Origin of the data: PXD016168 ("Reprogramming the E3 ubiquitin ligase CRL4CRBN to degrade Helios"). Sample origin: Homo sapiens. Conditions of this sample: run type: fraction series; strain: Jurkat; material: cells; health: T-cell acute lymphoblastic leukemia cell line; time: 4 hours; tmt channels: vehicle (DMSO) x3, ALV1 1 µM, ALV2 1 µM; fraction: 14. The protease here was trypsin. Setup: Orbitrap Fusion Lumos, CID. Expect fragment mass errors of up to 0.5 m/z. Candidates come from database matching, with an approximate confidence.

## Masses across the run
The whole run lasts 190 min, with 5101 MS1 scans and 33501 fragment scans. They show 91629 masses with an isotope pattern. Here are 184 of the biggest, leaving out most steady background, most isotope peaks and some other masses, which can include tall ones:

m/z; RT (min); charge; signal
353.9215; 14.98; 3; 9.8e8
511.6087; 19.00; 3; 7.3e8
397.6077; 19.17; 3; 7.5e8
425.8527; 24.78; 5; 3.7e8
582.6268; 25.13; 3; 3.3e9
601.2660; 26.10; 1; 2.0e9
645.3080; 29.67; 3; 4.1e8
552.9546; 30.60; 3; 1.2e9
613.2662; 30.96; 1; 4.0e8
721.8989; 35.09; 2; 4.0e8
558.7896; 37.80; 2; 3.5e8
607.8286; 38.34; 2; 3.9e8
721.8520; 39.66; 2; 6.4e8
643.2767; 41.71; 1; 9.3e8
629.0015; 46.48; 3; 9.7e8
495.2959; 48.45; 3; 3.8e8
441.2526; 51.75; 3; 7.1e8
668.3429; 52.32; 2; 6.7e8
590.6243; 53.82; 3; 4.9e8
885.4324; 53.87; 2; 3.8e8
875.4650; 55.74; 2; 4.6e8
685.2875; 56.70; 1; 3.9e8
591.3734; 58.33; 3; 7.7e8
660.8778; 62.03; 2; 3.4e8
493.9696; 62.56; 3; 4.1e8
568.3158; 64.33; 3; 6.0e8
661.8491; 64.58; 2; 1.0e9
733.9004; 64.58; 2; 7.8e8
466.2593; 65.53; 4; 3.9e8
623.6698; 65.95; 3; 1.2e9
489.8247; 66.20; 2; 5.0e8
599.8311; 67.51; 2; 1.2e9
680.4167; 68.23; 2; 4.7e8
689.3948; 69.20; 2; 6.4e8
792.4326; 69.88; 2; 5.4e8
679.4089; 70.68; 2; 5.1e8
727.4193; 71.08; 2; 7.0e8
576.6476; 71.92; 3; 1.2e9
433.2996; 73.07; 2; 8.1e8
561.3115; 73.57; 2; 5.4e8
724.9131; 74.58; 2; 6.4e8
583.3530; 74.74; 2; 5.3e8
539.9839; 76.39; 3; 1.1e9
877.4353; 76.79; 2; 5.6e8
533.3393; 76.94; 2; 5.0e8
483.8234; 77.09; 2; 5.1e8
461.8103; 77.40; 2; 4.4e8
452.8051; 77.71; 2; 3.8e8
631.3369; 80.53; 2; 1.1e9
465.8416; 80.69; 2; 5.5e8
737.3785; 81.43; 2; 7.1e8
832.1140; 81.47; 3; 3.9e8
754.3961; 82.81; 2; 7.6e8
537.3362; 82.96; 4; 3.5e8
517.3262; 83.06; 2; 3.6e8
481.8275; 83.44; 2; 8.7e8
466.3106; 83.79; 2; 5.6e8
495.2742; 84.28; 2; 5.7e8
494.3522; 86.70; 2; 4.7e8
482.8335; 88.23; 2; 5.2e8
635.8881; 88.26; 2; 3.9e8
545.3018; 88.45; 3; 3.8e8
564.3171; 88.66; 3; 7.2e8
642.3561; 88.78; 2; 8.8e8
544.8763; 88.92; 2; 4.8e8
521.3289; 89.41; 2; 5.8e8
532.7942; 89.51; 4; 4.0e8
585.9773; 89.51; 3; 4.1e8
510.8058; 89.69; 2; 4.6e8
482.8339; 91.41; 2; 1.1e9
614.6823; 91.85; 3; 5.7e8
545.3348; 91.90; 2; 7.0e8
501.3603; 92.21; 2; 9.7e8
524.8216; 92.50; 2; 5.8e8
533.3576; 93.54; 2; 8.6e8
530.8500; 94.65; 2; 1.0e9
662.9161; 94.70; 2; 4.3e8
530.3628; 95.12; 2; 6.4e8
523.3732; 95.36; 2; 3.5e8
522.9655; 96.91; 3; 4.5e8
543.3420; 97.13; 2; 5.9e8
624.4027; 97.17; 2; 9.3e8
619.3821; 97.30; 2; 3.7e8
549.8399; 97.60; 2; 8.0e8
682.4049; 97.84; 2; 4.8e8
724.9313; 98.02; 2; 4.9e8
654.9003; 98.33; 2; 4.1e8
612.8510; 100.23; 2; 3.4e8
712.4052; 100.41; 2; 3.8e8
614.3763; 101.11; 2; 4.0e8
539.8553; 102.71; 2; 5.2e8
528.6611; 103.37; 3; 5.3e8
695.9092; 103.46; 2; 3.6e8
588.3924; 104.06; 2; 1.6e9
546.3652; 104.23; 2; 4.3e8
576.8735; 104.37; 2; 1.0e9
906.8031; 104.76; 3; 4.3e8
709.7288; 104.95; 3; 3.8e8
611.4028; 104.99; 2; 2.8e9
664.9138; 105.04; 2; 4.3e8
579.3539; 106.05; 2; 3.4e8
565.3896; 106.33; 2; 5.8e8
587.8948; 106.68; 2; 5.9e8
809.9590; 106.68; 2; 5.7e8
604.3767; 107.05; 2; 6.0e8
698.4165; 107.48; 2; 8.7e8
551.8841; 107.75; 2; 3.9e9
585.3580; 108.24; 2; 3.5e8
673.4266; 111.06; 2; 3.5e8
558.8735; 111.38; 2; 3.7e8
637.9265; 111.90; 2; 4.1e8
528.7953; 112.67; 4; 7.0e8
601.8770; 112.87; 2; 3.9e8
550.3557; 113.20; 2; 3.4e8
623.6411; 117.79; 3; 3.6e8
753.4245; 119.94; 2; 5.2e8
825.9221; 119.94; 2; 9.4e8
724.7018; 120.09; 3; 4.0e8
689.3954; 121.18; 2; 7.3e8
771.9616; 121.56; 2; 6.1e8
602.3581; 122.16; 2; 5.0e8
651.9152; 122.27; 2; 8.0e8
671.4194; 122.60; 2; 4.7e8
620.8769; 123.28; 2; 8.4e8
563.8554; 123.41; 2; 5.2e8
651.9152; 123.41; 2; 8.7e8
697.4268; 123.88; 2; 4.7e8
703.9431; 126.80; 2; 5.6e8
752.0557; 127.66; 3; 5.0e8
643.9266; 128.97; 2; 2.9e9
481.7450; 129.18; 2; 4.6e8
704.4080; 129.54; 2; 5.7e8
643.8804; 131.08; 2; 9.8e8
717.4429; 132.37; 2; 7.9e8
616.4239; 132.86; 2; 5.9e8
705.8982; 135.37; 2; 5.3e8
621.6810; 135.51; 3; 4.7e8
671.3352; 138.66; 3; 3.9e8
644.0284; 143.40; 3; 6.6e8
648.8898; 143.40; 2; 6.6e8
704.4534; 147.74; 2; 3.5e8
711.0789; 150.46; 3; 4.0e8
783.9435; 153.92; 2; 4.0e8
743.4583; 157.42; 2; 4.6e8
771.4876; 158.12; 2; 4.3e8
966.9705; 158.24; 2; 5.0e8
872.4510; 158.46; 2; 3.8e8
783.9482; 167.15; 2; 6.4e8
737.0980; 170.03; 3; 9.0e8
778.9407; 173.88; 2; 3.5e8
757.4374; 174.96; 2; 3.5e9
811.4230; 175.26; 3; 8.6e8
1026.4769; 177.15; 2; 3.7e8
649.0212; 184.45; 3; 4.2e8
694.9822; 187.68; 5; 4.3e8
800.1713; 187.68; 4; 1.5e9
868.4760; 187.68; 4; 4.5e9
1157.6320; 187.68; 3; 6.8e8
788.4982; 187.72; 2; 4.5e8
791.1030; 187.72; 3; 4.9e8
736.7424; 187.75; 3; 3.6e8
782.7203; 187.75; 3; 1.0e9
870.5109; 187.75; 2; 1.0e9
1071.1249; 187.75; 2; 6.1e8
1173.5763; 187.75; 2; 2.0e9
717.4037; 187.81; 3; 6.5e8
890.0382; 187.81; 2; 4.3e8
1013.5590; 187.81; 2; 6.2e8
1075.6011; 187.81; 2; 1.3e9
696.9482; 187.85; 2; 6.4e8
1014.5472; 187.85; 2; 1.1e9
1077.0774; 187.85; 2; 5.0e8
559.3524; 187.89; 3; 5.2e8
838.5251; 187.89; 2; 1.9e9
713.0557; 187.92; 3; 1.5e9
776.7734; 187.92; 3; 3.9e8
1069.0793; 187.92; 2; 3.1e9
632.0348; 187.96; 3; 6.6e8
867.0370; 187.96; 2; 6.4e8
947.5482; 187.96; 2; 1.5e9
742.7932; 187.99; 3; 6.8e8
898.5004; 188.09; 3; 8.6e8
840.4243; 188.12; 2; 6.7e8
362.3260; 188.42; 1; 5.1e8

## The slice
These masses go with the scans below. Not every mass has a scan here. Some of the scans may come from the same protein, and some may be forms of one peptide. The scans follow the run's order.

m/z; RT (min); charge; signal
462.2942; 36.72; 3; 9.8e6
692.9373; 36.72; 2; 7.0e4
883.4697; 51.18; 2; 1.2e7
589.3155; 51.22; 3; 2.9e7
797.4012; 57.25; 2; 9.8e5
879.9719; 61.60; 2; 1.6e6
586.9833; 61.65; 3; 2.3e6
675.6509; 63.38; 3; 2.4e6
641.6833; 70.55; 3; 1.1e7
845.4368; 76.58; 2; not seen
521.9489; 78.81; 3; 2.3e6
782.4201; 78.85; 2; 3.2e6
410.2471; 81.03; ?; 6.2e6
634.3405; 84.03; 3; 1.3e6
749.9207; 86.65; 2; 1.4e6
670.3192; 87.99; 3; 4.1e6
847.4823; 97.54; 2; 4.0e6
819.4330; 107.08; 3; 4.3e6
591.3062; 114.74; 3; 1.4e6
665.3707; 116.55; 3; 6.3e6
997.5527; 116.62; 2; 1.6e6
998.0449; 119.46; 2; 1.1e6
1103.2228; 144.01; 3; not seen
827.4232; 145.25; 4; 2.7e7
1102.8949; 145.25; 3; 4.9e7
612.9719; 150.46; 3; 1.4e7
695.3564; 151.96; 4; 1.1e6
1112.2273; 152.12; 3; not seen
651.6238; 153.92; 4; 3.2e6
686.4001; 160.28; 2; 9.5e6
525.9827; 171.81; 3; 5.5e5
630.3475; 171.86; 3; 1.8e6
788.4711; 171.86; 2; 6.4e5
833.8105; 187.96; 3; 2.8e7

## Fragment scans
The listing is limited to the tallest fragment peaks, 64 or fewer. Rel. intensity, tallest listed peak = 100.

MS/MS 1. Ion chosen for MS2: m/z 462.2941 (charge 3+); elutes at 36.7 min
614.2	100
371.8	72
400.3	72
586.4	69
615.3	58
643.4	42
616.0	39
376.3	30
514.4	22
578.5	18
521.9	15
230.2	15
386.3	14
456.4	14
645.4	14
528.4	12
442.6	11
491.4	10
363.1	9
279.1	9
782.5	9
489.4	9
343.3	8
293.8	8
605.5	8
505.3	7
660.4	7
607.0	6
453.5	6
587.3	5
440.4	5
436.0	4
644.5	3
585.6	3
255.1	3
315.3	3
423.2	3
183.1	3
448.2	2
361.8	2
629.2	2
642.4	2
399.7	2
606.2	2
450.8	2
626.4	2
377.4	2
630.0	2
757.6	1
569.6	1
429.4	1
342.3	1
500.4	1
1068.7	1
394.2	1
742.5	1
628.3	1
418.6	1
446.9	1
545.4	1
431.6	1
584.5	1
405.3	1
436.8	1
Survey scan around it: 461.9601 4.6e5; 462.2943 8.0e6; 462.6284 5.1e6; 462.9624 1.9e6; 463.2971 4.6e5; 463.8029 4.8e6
Identified fragments: y3^2+ at 293.8 | b3^2+ at 315.3 | b4-18^2+ or b4-17^2+ at 363.1 | b4^2+ at 371.8 | y1 at 376.3 | y1 isotope at 377.4 | b1 at 386.3 | b5^2+ at 400.3 | y7-18^2+ at 491.4 | b7^2+ at 505.3 | y3 at 586.4 | y3 isotope at 587.3 | b3 at 629.2 | y4 at 643.4 | y4 isotope at 644.5 | b4 at 742.5 | b5-17 at 782.5
Top hit: [TMT6plex]-RNELGLPK[TMT6plex]
ID confidence: 95%
From: Proto-oncogene vav (VAV1, P15498)

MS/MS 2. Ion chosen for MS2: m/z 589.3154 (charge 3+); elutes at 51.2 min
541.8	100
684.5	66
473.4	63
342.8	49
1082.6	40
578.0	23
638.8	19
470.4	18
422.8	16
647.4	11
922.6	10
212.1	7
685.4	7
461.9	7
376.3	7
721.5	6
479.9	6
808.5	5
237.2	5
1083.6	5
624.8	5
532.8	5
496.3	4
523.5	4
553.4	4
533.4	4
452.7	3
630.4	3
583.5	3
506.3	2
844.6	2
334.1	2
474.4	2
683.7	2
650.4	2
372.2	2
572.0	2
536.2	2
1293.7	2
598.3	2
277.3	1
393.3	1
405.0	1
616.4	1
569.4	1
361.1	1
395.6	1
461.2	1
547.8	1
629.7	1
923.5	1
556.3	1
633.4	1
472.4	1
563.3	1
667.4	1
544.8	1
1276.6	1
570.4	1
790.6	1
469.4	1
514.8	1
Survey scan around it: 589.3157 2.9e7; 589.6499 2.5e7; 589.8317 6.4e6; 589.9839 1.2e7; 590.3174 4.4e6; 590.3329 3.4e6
Identified fragments: y2^2+ at 237.2 | y4^2+ at 342.8 | y1 at 376.3 | y5^2+ at 422.8 | b7-18^2+ at 452.7 | b7^2+ at 461.9 | y2 at 473.4 | y2 isotope at 474.4 | y6^2+ at 479.9 | b2 at 506.3 | y7^2+ at 523.5 | b8-18^2+ at 532.8 | b8^2+ at 541.8 | parent-18^3+ at 583.5 | b10^2+ at 647.4 | b4 at 650.4 | y4 at 684.5 | y4 isotope at 685.4 | b5 at 721.5 | b6 at 808.5 | y5 at 844.6 | b7 at 922.6 | b7 isotope at 923.5 | b8 at 1082.6 | b8 isotope at 1083.6 | b10 at 1293.7
Top hit: [TMT6plex]-YLGSASNC[Carbamidomethyl]PNPK[TMT6plex]
ID confidence: 99%
From: Leucine-rich repeat-containing protein 58 (LRRC58, Q96CX6)

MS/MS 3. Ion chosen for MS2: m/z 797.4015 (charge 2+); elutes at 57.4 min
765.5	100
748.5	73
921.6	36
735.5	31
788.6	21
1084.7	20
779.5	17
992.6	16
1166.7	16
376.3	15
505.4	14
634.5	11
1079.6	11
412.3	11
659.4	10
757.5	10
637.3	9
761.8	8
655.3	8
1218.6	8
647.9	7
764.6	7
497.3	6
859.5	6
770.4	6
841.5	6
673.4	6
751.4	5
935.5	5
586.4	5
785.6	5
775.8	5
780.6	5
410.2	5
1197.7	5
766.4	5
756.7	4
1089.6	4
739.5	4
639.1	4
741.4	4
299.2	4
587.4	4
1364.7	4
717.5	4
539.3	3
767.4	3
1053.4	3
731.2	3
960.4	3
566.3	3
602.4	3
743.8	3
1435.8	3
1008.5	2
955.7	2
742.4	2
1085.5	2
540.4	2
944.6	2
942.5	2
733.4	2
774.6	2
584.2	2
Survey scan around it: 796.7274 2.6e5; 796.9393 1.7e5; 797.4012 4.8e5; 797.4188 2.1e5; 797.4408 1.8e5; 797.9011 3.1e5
Identified fragments: y1 at 376.3 | b4-18 at 410.2 | b5-18 at 497.3 | y2 at 505.4 | b6 at 602.4 | y3 at 634.5 | y9^2+ at 647.9 | b7-18 at 655.3 | b7 at 673.4 | y4-18 at 717.5 | y4 at 735.5 | parent-18^2+ at 788.6 | b8-18 at 841.5 | b8 at 859.5 | y5 at 921.6 | b9-18 at 942.5 | b9 at 960.4 | y6 at 992.6 | y7 at 1079.6 | b10 at 1089.6 | y8 at 1166.7 | b11 at 1218.6
Top hit: EGLQSSAWTEEK[TMT6plex]
ID confidence: 99%
From: Ninein (NIN, Q8N4C6)

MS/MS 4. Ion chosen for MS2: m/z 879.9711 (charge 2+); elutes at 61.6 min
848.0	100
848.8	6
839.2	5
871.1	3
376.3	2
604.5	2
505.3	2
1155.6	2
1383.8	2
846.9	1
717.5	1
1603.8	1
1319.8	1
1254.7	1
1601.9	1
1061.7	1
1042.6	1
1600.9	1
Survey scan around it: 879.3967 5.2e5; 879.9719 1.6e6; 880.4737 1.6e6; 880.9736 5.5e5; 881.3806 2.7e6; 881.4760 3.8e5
Identified fragments: y1 at 376.3 | y2 at 505.3 | y3 at 604.5 | y4 at 717.5 | parent-18^2+ at 871.1 | b7 at 1042.6 | b8 at 1155.6 | b9 at 1254.7 | b10 at 1383.8
Top hit: [TMT6plex]-TM[Oxidation]GYSQEIVEK[TMT6plex]
ID confidence: 90%
From: NEDD4-binding protein 1 (N4BP1, O75113)

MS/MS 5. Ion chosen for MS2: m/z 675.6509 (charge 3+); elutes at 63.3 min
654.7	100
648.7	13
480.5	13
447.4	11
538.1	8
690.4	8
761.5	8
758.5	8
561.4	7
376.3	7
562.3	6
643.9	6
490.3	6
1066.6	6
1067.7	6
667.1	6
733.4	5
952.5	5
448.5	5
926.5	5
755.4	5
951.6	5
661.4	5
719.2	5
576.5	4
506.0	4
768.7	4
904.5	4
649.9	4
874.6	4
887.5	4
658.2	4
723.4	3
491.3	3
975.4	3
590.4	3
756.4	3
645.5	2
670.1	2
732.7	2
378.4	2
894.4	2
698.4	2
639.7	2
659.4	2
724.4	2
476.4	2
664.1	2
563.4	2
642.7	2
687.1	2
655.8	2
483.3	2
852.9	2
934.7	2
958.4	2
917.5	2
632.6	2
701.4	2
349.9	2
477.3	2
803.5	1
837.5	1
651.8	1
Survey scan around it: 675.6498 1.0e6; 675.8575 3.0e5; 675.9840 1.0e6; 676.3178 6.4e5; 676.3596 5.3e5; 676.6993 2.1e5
Identified fragments: b2 at 476.4 | y9^2+ at 480.5 | y4 at 490.3 | y10^2+ at 538.1 | y5 at 561.4 | y6 at 698.4 | b4 at 723.4 | b4 isotope at 724.4 | y7 at 755.4 | y7 isotope at 756.4 | b6 at 951.6 | b7 at 1066.6
Top hit: [TMT6plex]-VFSC[Carbamidomethyl]LDDGM[Oxidation]GHASVER
ID confidence: 99%
From: Ninein (NIN, Q8N4C6)

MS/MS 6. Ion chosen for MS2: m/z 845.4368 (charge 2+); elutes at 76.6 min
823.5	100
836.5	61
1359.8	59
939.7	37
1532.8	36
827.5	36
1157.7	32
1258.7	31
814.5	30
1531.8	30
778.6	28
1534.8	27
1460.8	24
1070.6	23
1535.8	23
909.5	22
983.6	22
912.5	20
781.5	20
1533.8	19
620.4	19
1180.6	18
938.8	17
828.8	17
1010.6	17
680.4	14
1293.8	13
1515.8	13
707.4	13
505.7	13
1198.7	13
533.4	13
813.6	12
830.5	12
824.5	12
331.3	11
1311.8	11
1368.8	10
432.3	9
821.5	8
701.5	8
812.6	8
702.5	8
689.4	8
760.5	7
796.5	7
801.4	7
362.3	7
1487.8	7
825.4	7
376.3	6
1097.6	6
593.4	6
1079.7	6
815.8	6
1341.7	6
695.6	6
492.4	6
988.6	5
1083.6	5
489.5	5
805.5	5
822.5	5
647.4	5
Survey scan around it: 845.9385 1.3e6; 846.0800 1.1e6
Identified fragments: b1 at 331.3 | y3-17 at 362.3 | b2 at 432.3 | y4 at 492.4 | b3 at 533.4 | y5 at 593.4 | b4 at 620.4 | y6 at 680.4 | b5-18 at 689.4 | b5 at 707.4 | b6-18 at 760.5 | b6 at 778.6 | y7 at 781.5 | parent-18^2+ at 836.5 | b7 at 909.5 | y8 at 912.5 | y9 at 983.6 | b8 at 1010.6 | y10 at 1070.6 | b9-18 at 1079.7 | b9 at 1097.6 | y11 at 1157.7 | b10-18 at 1180.6 | b10 at 1198.7 | y12 at 1258.7 | b11-18 at 1293.8 | b11 at 1311.8 | y13-18 at 1341.7 | y13 at 1359.8 | b12 at 1368.8 | a13 at 1487.8 | b13 at 1515.8
Top hit: [TMT6plex]-TTTSSAMTSTIGFR
ID confidence: 99%
From: Ninein (NIN, Q8N4C6)

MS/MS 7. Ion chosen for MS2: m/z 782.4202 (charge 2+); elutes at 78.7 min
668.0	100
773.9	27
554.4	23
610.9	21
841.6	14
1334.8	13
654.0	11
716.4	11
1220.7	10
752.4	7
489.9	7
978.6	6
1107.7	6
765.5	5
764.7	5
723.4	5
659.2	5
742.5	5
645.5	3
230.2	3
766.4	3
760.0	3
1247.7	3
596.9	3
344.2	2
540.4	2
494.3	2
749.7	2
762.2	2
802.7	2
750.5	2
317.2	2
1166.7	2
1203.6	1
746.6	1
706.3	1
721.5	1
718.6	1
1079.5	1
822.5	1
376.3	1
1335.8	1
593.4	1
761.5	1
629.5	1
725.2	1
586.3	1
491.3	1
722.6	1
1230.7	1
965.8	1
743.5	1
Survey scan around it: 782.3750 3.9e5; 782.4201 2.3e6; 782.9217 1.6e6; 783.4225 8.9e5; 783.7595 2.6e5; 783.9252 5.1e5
Identified fragments: y2 at 230.2 | y3 at 344.2 | b8^2+ at 489.9 | y10^2+ at 540.4 | b9^2+ at 554.4 | y5 at 586.3 | b10^2+ at 610.9 | b11^2+ at 668.0 | b12^2+ at 716.4 | y6 at 723.4 | b6 at 742.5 | b6 isotope at 743.5 | b7 at 841.6 | b8 at 978.6 | b9 at 1107.7 | b10 at 1220.7 | y12 at 1247.7 | b11 at 1334.8 | b11 isotope at 1335.8
Top hit: [TMT6plex]-SPAGSIVHELNPN
ID confidence: 99%
From: Asparagine--tRNA ligase, cytoplasmic (NARS1, O43776)

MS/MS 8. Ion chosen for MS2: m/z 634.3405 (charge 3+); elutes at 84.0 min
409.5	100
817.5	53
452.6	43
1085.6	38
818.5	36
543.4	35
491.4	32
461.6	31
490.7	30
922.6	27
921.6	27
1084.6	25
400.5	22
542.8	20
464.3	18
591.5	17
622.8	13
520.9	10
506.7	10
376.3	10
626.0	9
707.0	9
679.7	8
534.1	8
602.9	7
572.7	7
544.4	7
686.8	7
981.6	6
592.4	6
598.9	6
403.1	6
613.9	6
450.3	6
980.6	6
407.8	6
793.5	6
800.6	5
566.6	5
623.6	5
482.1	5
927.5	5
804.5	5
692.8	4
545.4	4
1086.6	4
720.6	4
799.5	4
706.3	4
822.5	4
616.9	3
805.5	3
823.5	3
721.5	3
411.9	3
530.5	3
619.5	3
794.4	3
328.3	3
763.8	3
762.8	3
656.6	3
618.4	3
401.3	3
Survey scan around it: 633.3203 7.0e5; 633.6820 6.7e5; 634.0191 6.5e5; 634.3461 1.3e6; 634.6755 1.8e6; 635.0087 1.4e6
Identified fragments: y1 at 376.3 | y5^2+ at 409.5 | b6^2+ at 411.9 | b7-18^2+ at 452.6 | b7^2+ at 461.6 | y6^2+ at 490.7 | b8^2+ at 542.8 | y3 or b9^2+ at 591.5 | y9^2+ at 619.5 | y4 at 720.6 | y5-18 at 799.5 | b6-18 at 804.5 | y5 at 817.5 | b6 at 822.5 | b7 at 921.6 | y6 at 980.6 | b8 at 1084.6
Top hit: [TMT6plex]-EFSAGTVYPETNK[TMT6plex]
ID confidence: 99%
From: NEDD4-binding protein 1 (N4BP1, O75113)

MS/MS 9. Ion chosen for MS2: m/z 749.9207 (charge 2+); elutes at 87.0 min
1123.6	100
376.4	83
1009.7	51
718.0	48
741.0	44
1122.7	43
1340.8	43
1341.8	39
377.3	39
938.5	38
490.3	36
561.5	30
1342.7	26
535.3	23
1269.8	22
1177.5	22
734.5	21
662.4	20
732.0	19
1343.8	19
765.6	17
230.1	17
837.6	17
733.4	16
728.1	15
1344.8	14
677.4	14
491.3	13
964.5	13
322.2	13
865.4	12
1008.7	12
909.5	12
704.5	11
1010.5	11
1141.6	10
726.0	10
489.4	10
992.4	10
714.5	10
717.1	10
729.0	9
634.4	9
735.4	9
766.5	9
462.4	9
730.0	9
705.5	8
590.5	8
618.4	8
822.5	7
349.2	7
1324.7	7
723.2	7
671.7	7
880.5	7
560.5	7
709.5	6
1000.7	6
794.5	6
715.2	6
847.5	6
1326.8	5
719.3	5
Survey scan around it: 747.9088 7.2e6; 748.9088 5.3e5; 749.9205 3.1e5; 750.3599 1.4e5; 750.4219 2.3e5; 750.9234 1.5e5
Identified fragments: a1 at 349.2 | y1 at 376.4 | a2 at 462.4 | b2 at 490.3 | b3 at 561.5 | y3 at 590.5 | b4 at 662.4 | y4 at 677.4 | parent-18^2+ at 741.0 | a5 at 794.5 | b5 at 822.5 | y5 at 837.6 | b6 at 909.5 | y6 at 938.5 | b7 at 1008.7 | y7 at 1009.7 | y7 isotope at 1010.5 | y8 at 1122.7 | b8 at 1123.6
Top hit: [TMT6plex]-FIATC[Carbamidomethyl]SVDK[TMT6plex]
ID confidence: 99%
From: Apoptotic protease-activating factor 1 (APAF1, O14727)

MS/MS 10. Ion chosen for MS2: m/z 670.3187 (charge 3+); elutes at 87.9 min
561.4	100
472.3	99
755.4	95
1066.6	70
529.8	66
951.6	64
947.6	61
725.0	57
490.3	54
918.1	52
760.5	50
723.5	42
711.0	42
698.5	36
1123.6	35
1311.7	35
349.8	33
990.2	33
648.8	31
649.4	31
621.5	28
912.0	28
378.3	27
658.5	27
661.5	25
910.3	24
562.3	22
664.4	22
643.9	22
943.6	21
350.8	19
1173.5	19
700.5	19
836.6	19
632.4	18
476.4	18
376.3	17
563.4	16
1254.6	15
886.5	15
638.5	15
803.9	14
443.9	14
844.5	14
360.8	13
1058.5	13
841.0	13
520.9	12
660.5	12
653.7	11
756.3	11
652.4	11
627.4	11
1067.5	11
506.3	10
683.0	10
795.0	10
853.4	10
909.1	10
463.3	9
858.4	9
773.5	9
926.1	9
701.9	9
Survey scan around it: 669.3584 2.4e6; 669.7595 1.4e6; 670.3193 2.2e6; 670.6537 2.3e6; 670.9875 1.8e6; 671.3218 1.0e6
Compared with scan 5, this peptide measures about 16.00 Da lighter. Shared peaks include that scan's b2, b4, b6, b7, y4, y5, y6 and y7. Shifted by that mass, divided by the ion's charge: that scan's y9^2+ to 472.3, y10^2+ to 529.8.
Identified fragments: y6^2+ at 349.8 | y7^2+ at 378.3 | y8^2+ at 443.9 | y9-18^2+ at 463.3 | y9^2+ at 472.3 | b2 at 476.4 | y4 at 490.3 | y10^2+ at 529.8 | y5 at 561.4 | y12^2+ at 643.9 | parent-18^3+ at 664.4 | y6 at 698.5 | b4 at 723.5 | b11^2+ at 725.0 | y7 at 755.4 | y7 isotope at 756.3 | b12^2+ at 760.5 | b13-18^2+ at 795.0 | b13^2+ at 803.9 | b5 at 836.6 | y15^2+ at 841.0 | b14-18^2+ at 844.5 | b14^2+ at 853.4 | y8 at 886.5 | b15-18^2+ at 909.1 | b15^2+ at 918.1 | y9 at 943.6 | b6 at 951.6 | y10 at 1058.5 | b7 at 1066.6 | b7 isotope at 1067.5 | b8 at 1123.6 | y11 at 1173.5 | b9 at 1254.6 | b10 at 1311.7
Top hit: [TMT6plex]-VFSC[Carbamidomethyl]LDDGMGHASVER
ID confidence: 99%
From: Ninein (NIN, Q8N4C6)

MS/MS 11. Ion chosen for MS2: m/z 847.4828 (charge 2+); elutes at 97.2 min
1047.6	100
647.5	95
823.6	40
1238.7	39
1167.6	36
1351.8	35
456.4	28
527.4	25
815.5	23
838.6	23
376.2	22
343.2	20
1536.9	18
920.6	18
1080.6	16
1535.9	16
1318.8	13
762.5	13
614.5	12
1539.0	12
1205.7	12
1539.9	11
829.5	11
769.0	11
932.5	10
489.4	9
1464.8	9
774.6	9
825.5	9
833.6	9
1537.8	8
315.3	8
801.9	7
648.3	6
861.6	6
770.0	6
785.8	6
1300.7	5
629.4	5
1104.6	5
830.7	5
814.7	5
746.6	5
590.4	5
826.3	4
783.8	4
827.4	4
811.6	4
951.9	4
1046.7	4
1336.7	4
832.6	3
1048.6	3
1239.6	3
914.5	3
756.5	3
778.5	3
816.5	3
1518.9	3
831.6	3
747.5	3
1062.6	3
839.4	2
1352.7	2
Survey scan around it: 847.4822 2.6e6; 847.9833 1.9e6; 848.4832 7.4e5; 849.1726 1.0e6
Identified fragments: a1 at 315.3 | b1 at 343.2 | y1 at 376.2 | b2 at 456.4 | y2 at 489.4 | b3 at 527.4 | y3 at 590.4 | b4 at 614.5 | y4-18 at 629.4 | y4 at 647.5 | y4 isotope at 648.3 | a5 at 746.6 | b5-18 at 756.5 | y5 at 762.5 | b5 at 774.6 | y6-18 at 815.5 | y6 at 833.6 | parent-18^2+ at 838.6 | b6 at 861.6 | b7-18 at 914.5 | y7 at 920.6 | b7 at 932.5 | b8 at 1047.6 | b8 isotope at 1048.6 | y8-18 at 1062.6 | y8 at 1080.6 | b9 at 1104.6 | y9 at 1167.6 | b10 at 1205.7 | y10 at 1238.7 | y10 isotope at 1239.6 | b11-18 at 1300.7 | b11 at 1318.8 | y11 at 1351.8 | y11 isotope at 1352.7
Top hit: [TMT6plex]-LLASC[Carbamidomethyl]SADGTLK[TMT6plex]
ID confidence: 99%
From: Apoptotic protease-activating factor 1 (APAF1, O14727)

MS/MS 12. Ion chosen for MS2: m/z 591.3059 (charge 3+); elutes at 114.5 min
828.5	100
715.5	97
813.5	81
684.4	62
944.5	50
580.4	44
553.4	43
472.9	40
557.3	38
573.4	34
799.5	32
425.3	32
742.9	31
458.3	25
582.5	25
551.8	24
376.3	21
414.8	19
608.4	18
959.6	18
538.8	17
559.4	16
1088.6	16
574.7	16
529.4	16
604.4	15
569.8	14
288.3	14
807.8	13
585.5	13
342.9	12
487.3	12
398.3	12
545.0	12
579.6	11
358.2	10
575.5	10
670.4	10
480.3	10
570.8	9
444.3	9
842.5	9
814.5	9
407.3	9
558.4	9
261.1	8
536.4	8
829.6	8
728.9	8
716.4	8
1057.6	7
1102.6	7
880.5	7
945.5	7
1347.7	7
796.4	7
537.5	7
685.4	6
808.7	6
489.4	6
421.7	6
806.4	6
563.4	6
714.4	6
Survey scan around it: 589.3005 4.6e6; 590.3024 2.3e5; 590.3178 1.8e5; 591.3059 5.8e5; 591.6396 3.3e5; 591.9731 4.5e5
Identified fragments: y2 at 288.3 | y5^2+ at 342.9 | y6-18^2+ at 398.3 | y6^2+ or y3-18 at 407.3 | b5^2+ at 414.8 | y3 at 425.3 | b2 at 458.3 | y7^2+ at 472.9 | b6^2+ at 480.3 | y8^2+ at 529.4 | b7^2+ at 545.0 | y4 at 553.4 | a3 at 559.4 | parent-18^3+ at 585.5 | y5 at 684.4 | y5 isotope at 685.4 | b4 or y11^2+ at 715.5 | b10^2+ at 742.9 | y6-17 at 796.4 | b11^2+ at 799.5 | y6 at 813.5 | y6 isotope at 814.5 | b5 at 828.5 | b5 isotope at 829.6 | y7 at 944.5 | y7 isotope at 945.5 | b6 at 959.6 | y8 at 1057.6 | b7 at 1088.6 | b9 at 1347.7
Top hit: [TMT6plex]-LDEQLMEMQHLR
ID confidence: 99%
From: Ninein (NIN, Q8N4C6)

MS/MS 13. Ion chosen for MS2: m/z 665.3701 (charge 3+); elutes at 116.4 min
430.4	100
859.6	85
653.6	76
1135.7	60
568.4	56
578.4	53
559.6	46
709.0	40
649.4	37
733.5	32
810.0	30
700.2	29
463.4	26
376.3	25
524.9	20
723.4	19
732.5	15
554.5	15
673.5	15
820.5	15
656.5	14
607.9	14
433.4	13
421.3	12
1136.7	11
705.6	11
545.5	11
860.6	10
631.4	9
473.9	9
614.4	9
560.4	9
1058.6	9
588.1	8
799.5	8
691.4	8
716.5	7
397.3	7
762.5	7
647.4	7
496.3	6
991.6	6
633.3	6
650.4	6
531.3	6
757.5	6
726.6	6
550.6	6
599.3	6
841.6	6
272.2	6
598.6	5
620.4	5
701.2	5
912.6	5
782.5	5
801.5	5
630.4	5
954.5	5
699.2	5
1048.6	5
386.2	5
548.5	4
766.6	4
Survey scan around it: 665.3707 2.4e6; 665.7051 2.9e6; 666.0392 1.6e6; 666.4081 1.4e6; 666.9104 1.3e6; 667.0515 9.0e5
Identified fragments: y1 at 376.3 | y6^2+ at 430.4 | y2 at 463.4 | y7^2+ at 473.9 | b7^2+ at 496.3 | b8^2+ at 524.9 | y9^2+ at 559.6 | b9^2+ at 568.4 | y3 at 578.4 | y10^2+ at 588.1 | b10-18^2+ at 607.9 | b3 at 620.4 | y11^2+ or y4-18 at 631.4 | y4 at 649.4 | y4 isotope at 650.4 | b11^2+ at 673.5 | b12^2+ at 709.0 | b4-17 at 716.5 | b4 at 733.5 | b13-18^2+ at 757.5 | y5 at 762.5 | b13^2+ at 766.6 | b14^2+ at 810.0 | b5 at 820.5 | y6-18 at 841.6 | y6 at 859.6 | b7 at 991.6 | b8 at 1048.6 | b9 at 1135.7 | b9 isotope at 1136.7
Top hit: [TMT6plex]-IYNISGNGSPLADSK[TMT6plex]
ID confidence: 99%
From: Borealin (CDCA8, Q53HL2)

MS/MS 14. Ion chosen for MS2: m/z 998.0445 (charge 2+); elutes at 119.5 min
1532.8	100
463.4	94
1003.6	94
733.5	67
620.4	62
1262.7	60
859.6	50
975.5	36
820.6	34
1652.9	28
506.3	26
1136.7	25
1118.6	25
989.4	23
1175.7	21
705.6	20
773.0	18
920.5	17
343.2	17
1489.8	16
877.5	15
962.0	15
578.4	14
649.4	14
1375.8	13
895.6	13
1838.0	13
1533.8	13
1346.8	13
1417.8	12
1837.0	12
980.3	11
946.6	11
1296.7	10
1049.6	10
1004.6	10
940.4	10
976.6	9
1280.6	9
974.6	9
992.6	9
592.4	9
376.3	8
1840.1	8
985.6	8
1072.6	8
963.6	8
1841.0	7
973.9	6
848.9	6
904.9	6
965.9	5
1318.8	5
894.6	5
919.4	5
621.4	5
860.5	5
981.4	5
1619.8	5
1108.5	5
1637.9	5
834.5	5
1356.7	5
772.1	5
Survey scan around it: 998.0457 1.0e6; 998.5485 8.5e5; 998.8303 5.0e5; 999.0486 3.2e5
Against scan 13, this peptide measures about 0.99 Da heavier. Recurring here: scan 13's b3, b4, b5, y1, y2, y3, y4 and y6.
Identified fragments: b1 at 343.2 | y1 at 376.3 | y2 at 463.4 | b2 at 506.3 | y3 at 578.4 | a3 at 592.4 | b3 at 620.4 | b3 isotope at 621.4 | y4 at 649.4 | a4 at 705.6 | b4 at 733.5 | b5 at 820.6 | y6 at 859.6 | b6 at 877.5 | y7 at 946.6 | b7-18 at 974.6 | b7-17 at 975.5 | b7-17 isotope at 976.6 | y8-18 at 985.6 | parent-18^2+ at 989.4 | b7 at 992.6 | y8 at 1003.6 | y8 isotope at 1004.6 | b8 at 1049.6 | a9 at 1108.5 | y9 at 1118.6 | b9 at 1136.7 | y10 at 1175.7 | y11 at 1262.7 | a11 at 1318.8 | b11 at 1346.8 | y12 at 1375.8 | b12 at 1417.8 | y13 at 1489.8 | b13 at 1532.8 | b13 isotope at 1533.8 | b14 at 1619.8 | y14 at 1652.9
Top hit: [TMT6plex]-IYNISGN[Deamidated]GSPLADSK[TMT6plex]
ID confidence: 99%
From: Borealin (CDCA8, Q53HL2)

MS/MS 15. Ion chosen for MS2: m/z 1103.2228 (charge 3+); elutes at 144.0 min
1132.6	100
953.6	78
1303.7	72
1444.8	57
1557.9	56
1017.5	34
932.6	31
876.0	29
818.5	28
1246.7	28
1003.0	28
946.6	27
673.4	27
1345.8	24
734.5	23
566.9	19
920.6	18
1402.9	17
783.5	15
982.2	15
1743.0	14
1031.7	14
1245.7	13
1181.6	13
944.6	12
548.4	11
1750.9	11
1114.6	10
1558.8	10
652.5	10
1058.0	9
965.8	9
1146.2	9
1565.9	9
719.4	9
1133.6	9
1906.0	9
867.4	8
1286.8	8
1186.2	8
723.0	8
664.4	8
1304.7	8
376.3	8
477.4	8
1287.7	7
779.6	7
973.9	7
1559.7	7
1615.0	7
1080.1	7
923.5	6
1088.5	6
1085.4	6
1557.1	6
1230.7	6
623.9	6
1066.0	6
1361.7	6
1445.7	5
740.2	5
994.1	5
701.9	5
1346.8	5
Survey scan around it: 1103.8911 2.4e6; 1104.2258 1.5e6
Identified fragments: y1 at 376.3 | y2 at 477.4 | y3 at 548.4 | y9^2+ at 566.9 | y11^2+ at 652.5 | b10^2+ at 673.4 | y12^2+ at 701.9 | b4 at 719.4 | b11^2+ at 723.0 | y5 at 734.5 | b12^2+ at 779.6 | y13^2+ at 783.5 | b5 at 818.5 | y15^2+ at 876.0 | y7 at 920.6 | y16-18^2+ at 923.5 | y16^2+ at 932.6 | b15-18^2+ at 944.6 | b6 at 946.6 | b15^2+ at 953.6 | y17^2+ at 982.2 | b16-18^2+ at 994.1 | b16^2+ at 1003.0 | b7 at 1017.5 | y18^2+ or b17^2+ at 1031.7 | b18^2+ at 1088.5 | b8-17 or y9-18 at 1114.6 | y9 at 1132.6 | y9 isotope at 1133.6 | y20^2+ at 1146.2 | y21^2+ at 1181.6 | y22^2+ at 1245.7 | y10 or b9 at 1246.7 | y11 at 1303.7 | y11 isotope at 1304.7 | b10 at 1345.8 | b10 isotope at 1346.8 | y12 at 1402.9 | b11 at 1444.8 | b11 isotope at 1445.7 | b12 at 1557.9 | b12 isotope at 1558.8 | y13 at 1565.9 | b13 at 1615.0 | b14 at 1743.0 | y15 at 1750.9 | b15 at 1906.0
Top hit: [TMT6plex]-C[Carbamidomethyl]ISEVQANN[Deamidated]VVLGQYVGNPDGEGEATK[TMT6plex]
ID confidence: 70%
Other possibilities: [TMT6plex]-C[Carbamidomethyl]ISEVQAN[Deamidated]NVVLGQYVGNPDGEGEATK[TMT6plex] (confidence 25%)
From: Glucose-6-phosphate 1-dehydrogenase (G6PD, P11413)

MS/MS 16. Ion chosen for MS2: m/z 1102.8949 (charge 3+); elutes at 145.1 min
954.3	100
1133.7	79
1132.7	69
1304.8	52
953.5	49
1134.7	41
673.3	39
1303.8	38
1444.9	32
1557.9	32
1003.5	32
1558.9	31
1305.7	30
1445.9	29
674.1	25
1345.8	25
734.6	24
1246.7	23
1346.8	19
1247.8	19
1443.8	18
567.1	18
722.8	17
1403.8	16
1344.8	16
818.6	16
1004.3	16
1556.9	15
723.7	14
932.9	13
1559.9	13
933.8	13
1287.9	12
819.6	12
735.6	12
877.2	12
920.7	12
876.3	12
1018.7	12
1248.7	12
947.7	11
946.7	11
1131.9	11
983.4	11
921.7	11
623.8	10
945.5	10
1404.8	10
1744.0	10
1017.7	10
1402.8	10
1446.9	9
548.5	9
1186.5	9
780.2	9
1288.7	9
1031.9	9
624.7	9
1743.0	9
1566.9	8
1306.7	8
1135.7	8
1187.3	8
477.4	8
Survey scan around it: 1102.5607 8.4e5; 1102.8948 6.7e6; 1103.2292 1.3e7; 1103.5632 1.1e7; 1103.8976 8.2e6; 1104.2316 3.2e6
Identified fragments: y2 at 477.4 | y3 at 548.5 | y9^2+ at 567.1 | y5 at 734.6 | y5 isotope at 735.6 | b5 at 818.6 | y15^2+ at 876.3 | y7 at 920.7 | y16^2+ at 932.9 | b6 at 946.7 | b15^2+ at 953.5 | b7 at 1017.7 | y8-17 at 1018.7 | y18^2+ at 1031.9 | y9 at 1132.7 | y10 at 1246.7 | y10 isotope at 1247.8 | y11 at 1303.8 | b10 at 1344.8 | y12 at 1402.8 | b11 at 1443.8 | b12 at 1556.9
Top hit: [TMT6plex]-C[Carbamidomethyl]ISEVQANNVVLGQYVGNPDGEGEATK[TMT6plex]
ID confidence: 99%
From: Glucose-6-phosphate 1-dehydrogenase (G6PD, P11413)

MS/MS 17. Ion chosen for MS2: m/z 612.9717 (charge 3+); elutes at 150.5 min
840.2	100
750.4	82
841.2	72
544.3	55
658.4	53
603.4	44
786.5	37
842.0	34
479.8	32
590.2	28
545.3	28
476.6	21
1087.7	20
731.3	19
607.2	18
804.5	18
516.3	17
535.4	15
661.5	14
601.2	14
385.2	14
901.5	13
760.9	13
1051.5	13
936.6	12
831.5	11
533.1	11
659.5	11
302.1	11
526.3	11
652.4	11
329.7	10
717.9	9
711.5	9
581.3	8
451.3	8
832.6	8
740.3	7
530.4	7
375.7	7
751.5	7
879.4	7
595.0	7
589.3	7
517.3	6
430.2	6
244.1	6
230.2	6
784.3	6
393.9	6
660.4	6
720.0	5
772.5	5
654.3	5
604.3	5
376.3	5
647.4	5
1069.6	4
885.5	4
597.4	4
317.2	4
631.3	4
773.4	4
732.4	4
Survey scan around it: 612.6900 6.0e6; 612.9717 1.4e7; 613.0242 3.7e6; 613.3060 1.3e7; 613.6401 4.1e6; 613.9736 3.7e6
Identified fragments: a1 at 317.2 | b4^2+ at 329.7 | y3 at 385.2 | b7^2+ at 479.8 | y4 at 516.3 | y9^2+ at 526.3 | b8-18^2+ at 535.4 | b8^2+ at 544.3 | y10-18^2+ at 581.3 | y10^2+ at 590.2 | y5 at 603.4 | y5 isotope at 604.3 | parent-18^3+ at 607.2 | b10-18^2+ at 652.4 | b4 at 658.4 | b4 isotope at 659.5 | b10^2+ at 661.5 | b11-18^2+ at 717.9 | y6 at 750.4 | y6 isotope at 751.5 | b5 at 786.5 | y7 at 879.4 | b6 at 901.5 | y8 at 936.6 | y9 at 1051.5 | b8-18 at 1069.6 | b8 at 1087.7
Top hit: [TMT6plex]-DSLLQDGEFSMD[Dehydrated]LR
ID confidence: 45%
Other possibilities: [TMT6plex]-DSLLQDGEFS[Dehydrated]MDLR (confidence 15%); anything else (confidence 40%)
From: Profilin-1 (PFN1, P07737), if the peptide is right

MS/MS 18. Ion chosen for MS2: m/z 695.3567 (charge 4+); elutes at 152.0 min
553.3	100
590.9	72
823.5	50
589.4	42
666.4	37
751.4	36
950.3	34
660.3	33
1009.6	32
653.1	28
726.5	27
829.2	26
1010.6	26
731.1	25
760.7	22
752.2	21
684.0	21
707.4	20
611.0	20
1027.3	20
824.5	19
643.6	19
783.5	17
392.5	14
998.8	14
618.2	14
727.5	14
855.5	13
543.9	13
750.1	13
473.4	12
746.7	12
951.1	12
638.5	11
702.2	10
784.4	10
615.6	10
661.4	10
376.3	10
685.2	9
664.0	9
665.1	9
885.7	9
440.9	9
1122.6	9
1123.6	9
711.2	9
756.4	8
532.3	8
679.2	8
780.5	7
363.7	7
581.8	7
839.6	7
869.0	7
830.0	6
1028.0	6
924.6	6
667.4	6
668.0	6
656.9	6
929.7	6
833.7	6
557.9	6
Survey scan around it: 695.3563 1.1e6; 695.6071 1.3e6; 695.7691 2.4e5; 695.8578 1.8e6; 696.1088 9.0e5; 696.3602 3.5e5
Identified fragments: b4^2+ at 363.7 | b5^2+ at 392.5 | b6^2+ at 440.9 | y4 at 532.3 | b13^3+ or b8^2+ at 553.3 | y5 or b3 at 589.4 | b14^3+ at 590.9 | b9^2+ at 611.0 | b15^3+ at 653.1 | y6 at 660.3 | y6 isotope at 661.4 | y17^3+ at 666.4 | b16^3+ at 707.4 | b11^2+ at 711.2 | b4 at 726.5 | b4 isotope at 727.5 | b17^3+ or y19^3+ at 731.1 | b18^3+ at 750.1 | b12-18^2+ at 751.4 | b12^2+ at 760.7 | b5 at 783.5 | b5 isotope at 784.4 | y7 at 823.5 | y7 isotope at 824.5 | b13^2+ at 829.2 | b14^2+ at 885.7 | y16^2+ at 950.3 | y17^2+ at 998.8 | y8 at 1009.6 | y8 isotope at 1010.6 | y18^2+ at 1027.3 | y9 at 1122.6
Top hit: [TMT6plex]-PYVHGPPQDLSVHLWYAGPMER
ID confidence: 99%
From: Proto-oncogene vav (VAV1, P15498)

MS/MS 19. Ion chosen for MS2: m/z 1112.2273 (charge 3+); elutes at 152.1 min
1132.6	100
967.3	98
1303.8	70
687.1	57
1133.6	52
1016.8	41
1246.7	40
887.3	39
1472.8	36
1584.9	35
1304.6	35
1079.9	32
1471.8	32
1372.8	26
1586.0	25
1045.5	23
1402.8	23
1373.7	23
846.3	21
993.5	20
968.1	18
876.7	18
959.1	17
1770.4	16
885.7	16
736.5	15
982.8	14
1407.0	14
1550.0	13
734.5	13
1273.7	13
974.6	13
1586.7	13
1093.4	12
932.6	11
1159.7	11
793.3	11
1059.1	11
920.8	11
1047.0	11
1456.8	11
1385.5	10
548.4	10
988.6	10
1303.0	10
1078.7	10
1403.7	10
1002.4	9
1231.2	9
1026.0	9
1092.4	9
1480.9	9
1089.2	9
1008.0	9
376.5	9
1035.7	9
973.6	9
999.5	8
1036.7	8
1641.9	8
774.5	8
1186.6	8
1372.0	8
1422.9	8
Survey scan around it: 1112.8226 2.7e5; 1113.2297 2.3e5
Compared with scan 16, the neutral mass is about 28.00 Da heavier. Recurring here: scan 16's y3, y5, y7, y9, y10, y11, y12 and y16^2+. Moved by the same mass: that scan's b6 to 974.6, b7 to 1045.5, b10 to 1372.8, b11 to 1471.8, b12 to 1584.9.
Identified fragments: y1 at 376.5 | y3 at 548.4 | b10^2+ at 687.1 | y5 at 734.5 | y13-18^2+ at 774.5 | b14^2+ at 885.7 | y7 at 920.8 | y16^2+ at 932.6 | b15^2+ at 967.3 | b6 at 974.6 | b16^2+ at 1016.8 | y8 at 1035.7 | b7 at 1045.5 | y19-18^2+ at 1079.9 | b18-18^2+ at 1093.4 | y9 at 1132.6 | y9 isotope at 1133.6 | b8 at 1159.7 | y10 at 1246.7 | b9 at 1273.7 | y11 at 1303.8 | y11 isotope at 1304.6 | b10 at 1372.8 | b10 isotope at 1373.7 | y12 at 1402.8 | y12 isotope at 1403.7 | b11 at 1471.8 | b12 at 1584.9 | b12 isotope at 1586.0 | b13 at 1641.9
Top hit: [TMT6plex]-C[Carbamidomethyl]IS[Formyl]EVQANNVVLGQYVGNPDGEGEATK[TMT6plex]
ID confidence: 85%
Other possibilities: anything else (confidence 15%)
From: Glucose-6-phosphate 1-dehydrogenase (G6PD, P11413)

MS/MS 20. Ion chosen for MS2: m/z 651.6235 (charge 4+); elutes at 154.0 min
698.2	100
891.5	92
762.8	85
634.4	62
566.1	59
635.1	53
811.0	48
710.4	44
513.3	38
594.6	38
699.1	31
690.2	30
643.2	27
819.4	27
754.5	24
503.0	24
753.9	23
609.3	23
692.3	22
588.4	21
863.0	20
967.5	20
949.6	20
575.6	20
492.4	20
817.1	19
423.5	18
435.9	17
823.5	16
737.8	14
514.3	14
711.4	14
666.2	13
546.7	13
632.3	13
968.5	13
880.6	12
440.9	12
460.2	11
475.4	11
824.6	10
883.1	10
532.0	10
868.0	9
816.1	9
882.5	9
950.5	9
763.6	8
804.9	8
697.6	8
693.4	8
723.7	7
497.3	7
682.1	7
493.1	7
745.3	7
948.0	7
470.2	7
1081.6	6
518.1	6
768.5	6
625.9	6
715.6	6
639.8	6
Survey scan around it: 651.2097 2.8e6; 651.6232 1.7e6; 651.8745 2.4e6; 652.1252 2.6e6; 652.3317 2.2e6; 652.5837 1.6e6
Identified fragments: y5^2+ at 435.9 | y6^2+ at 492.4 | y4 at 513.3 | y4 isotope at 514.3 | y11^3+ at 546.7 | y7^2+ at 566.1 | y12^3+ at 575.6 | y13^3+ at 594.6 | b3 at 609.3 | y14^3+ at 632.3 | y8^2+ at 634.4 | b4 at 710.4 | b4 isotope at 711.4 | b11^2+ or y17^3+ at 737.8 | y10^2+ at 762.8 | b12^2+ at 811.0 | y11^2+ at 819.4 | b5 at 823.5 | b5 isotope at 824.6 | y12^2+ at 863.0 | b6 at 880.6 | y13^2+ at 891.5 | y14^2+ at 948.0 | b7-18 at 949.6 | b7-18 isotope at 950.5 | b7 at 967.5 | b7 isotope at 968.5
Top hit: [TMT6plex]-YTDTLGSIQQHFLK[TMT6plex]PLQR
ID confidence: 99%
From: Proto-oncogene vav (VAV1, P15498)

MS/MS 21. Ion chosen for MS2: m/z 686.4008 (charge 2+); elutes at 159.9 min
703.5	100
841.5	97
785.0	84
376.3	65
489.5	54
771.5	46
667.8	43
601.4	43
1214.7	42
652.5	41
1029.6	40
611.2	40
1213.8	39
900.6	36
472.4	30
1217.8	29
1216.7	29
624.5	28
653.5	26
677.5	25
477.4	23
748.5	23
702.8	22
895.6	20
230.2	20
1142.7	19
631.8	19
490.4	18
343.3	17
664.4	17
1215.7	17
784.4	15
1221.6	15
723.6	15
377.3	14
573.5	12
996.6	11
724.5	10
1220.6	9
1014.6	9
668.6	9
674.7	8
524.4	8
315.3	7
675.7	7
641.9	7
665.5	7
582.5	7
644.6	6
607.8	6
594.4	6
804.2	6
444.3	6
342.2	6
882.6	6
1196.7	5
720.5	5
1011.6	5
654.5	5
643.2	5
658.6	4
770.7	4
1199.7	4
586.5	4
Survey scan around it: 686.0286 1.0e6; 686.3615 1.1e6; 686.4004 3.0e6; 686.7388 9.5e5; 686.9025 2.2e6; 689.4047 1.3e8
Identified fragments: a1 at 315.3 | b1 at 343.3 | y1 at 376.3 | y1 isotope at 377.3 | a2 at 444.3 | b2 at 472.4 | y2 at 477.4 | a3 at 573.5 | b3 at 601.4 | y3 at 624.5 | parent-18^2+ at 677.5 | a4 at 720.5 | b4 at 748.5 | y4 at 771.5 | y5-18 at 882.6 | b5 at 895.6 | y5 at 900.6 | b6 at 996.6 | y6-18 at 1011.6 | y6 at 1029.6
Top hit: [TMT6plex]-IEEFFTK[TMT6plex]
ID confidence: 80%
Other possibilities: [TMT6plex]-LEEFFTK[TMT6plex] (confidence 15%)
From: Protein aurora borealis (BORA, Q6PGQ7) (or a close relative)

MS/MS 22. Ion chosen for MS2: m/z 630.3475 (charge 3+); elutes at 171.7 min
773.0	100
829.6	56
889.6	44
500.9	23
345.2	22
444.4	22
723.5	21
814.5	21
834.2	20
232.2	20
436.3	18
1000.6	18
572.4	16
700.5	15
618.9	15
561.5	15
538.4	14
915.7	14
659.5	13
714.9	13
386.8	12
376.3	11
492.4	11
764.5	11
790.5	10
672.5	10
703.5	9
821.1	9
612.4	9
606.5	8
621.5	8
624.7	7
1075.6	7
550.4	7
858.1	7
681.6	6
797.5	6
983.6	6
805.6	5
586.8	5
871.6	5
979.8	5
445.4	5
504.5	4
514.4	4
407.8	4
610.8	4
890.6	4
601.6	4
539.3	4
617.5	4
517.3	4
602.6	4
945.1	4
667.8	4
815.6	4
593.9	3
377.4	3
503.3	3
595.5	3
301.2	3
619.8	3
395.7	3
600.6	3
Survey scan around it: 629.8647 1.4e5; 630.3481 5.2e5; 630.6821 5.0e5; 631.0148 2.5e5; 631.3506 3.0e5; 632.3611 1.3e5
Identified fragments: y2 at 232.2 | y3 at 345.2 | y7^2+ at 407.8 | y4 at 444.4 | y4 isotope at 445.4 | y8^2+ at 500.9 | b2 at 503.3 | b7^2+ at 538.4 | y9^2+ at 550.4 | y5 at 572.4 | y10^2+ at 593.9 | b8^2+ at 595.5 | b9^2+ at 659.5 | y6 at 700.5 | b4 at 703.5 | b10^2+ at 723.5 | b11^2+ at 773.0 | b5 at 790.5 | y7-17 at 797.5 | y7 at 814.5 | y7 isotope at 815.6 | b12^2+ at 829.6 | b13^2+ at 858.1 | b6-18 at 871.6 | b6 at 889.6 | b6 isotope at 890.6 | y8 at 1000.6 | b7 at 1075.6
Top hit: [TMT6plex]-C[Carbamidomethyl]LSLSVWNQQVLGR
ID confidence: 99%
From: Mediator of RNA polymerase II transcription subunit 14 (MED14, O60244)

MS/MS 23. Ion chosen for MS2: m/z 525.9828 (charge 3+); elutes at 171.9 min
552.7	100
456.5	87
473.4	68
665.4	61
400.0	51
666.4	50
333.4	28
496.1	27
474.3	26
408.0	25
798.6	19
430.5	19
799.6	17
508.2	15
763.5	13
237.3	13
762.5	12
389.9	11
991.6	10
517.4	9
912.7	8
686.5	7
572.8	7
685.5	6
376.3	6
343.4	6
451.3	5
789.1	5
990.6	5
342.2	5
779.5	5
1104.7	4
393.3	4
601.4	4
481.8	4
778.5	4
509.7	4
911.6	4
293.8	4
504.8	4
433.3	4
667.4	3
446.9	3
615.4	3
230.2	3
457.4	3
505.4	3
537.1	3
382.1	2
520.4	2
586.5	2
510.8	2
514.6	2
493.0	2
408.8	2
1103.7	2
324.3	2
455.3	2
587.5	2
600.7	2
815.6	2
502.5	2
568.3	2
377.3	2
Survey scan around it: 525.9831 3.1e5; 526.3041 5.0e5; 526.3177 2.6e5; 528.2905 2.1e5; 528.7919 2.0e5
Identified fragments: y2^2+ at 237.3 | y3^2+ at 293.8 | y1 at 376.3 | y1 isotope at 377.3 | y5^2+ at 408.0 | b6^2+ at 430.5 | y2 at 473.4 | y2 isotope at 474.3 | b7^2+ at 496.1 | b8^2+ at 552.7 | y3 at 586.5 | b4 at 615.4 | b5 at 762.5 | b7 at 990.6 | b8 at 1103.7
Top hit: [TMT6plex]-NISAFPMLPK[TMT6plex]
ID confidence: 99%
From: Nuclear receptor coactivator 3 (NCOA3, Q9Y6Q9)

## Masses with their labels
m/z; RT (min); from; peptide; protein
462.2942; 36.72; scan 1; [TMT6plex]-RNELGLPK[TMT6plex]; VAV1
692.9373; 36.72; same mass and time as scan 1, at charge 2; [TMT6plex]-RNELGLPK[TMT6plex]; VAV1
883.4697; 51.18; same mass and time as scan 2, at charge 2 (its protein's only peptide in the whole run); [TMT6plex]-YLGSASNC[Carbamidomethyl]PNPK[TMT6plex]; LRRC58 (rests on one peptide)
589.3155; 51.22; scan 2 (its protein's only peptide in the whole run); [TMT6plex]-YLGSASNC[Carbamidomethyl]PNPK[TMT6plex]; LRRC58 (rests on one peptide)
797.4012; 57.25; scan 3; EGLQSSAWTEEK[TMT6plex]; NIN
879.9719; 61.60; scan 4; [TMT6plex]-TM[Oxidation]GYSQEIVEK[TMT6plex]; N4BP1
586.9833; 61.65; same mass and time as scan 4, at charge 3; [TMT6plex]-TM[Oxidation]GYSQEIVEK[TMT6plex]; N4BP1
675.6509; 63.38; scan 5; [TMT6plex]-VFSC[Carbamidomethyl]LDDGM[Oxidation]GHASVER; NIN
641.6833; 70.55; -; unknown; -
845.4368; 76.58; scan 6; [TMT6plex]-TTTSSAMTSTIGFR; NIN
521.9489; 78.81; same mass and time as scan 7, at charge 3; [TMT6plex]-SPAGSIVHELNPN; NARS1
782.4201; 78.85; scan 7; [TMT6plex]-SPAGSIVHELNPN; NARS1
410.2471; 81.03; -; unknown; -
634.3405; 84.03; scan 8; [TMT6plex]-EFSAGTVYPETNK[TMT6plex]; N4BP1
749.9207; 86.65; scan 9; [TMT6plex]-FIATC[Carbamidomethyl]SVDK[TMT6plex]; APAF1
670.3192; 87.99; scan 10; [TMT6plex]-VFSC[Carbamidomethyl]LDDGMGHASVER; NIN
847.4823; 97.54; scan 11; [TMT6plex]-LLASC[Carbamidomethyl]SADGTLK[TMT6plex]; APAF1
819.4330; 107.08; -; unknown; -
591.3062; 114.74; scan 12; [TMT6plex]-LDEQLMEMQHLR; NIN
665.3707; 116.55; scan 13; [TMT6plex]-IYNISGNGSPLADSK[TMT6plex]; CDCA8
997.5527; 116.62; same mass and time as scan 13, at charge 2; [TMT6plex]-IYNISGNGSPLADSK[TMT6plex]; CDCA8
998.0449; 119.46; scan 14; [TMT6plex]-IYNISGN[Deamidated]GSPLADSK[TMT6plex]; CDCA8
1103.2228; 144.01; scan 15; [TMT6plex]-C[Carbamidomethyl]ISEVQANN[Deamidated]VVLGQYVGNPDGEGEATK[TMT6plex] (site uncertain); G6PD
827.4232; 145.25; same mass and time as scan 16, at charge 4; [TMT6plex]-C[Carbamidomethyl]ISEVQANNVVLGQYVGNPDGEGEATK[TMT6plex]; G6PD
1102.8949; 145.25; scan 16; [TMT6plex]-C[Carbamidomethyl]ISEVQANNVVLGQYVGNPDGEGEATK[TMT6plex]; G6PD
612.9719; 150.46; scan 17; [TMT6plex]-DSLLQDGEFSMD[Dehydrated]LR (only a guess); PFN1, if the peptide is right
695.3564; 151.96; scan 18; [TMT6plex]-PYVHGPPQDLSVHLWYAGPMER; VAV1
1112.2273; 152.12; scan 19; [TMT6plex]-C[Carbamidomethyl]IS[Formyl]EVQANNVVLGQYVGNPDGEGEATK[TMT6plex]; G6PD
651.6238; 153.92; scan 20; [TMT6plex]-YTDTLGSIQQHFLK[TMT6plex]PLQR; VAV1
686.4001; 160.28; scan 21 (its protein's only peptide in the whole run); [TMT6plex]-IEEFFTK[TMT6plex] (I or L uncertain); BORA (or a close relative) (rests on one peptide)
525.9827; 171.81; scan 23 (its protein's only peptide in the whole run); [TMT6plex]-NISAFPMLPK[TMT6plex]; NCOA3 (rests on one peptide)
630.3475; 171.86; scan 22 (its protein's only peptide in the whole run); [TMT6plex]-C[Carbamidomethyl]LSLSVWNQQVLGR; MED14 (rests on one peptide)
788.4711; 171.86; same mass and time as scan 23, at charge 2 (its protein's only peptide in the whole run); [TMT6plex]-NISAFPMLPK[TMT6plex]; NCOA3 (rests on one peptide)
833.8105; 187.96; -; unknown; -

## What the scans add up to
- Scans 1, 18 and 20: 3 peptides of Proto-oncogene vav (VAV1, P15498). These scans cover residues 209-226, 589-596 and 657-678 of its 845 residues.
- Scans 3, 5, 6, 10 and 12: 4 peptides of Ninein (NIN, Q8N4C6). These scans cover residues 280-309, 743-754 and 1953-1964 of its 2090 residues.
- Scans 4 and 8: 2 peptides of NEDD4-binding protein 1 (N4BP1, O75113). These scans cover residues 356-366 and 396-408 of its 896 residues.
- Scans 9 and 11: 2 peptides of Apoptotic protease-activating factor 1 (APAF1, O14727). These scans cover residues 671-679 and 757-768 of its 1248 residues.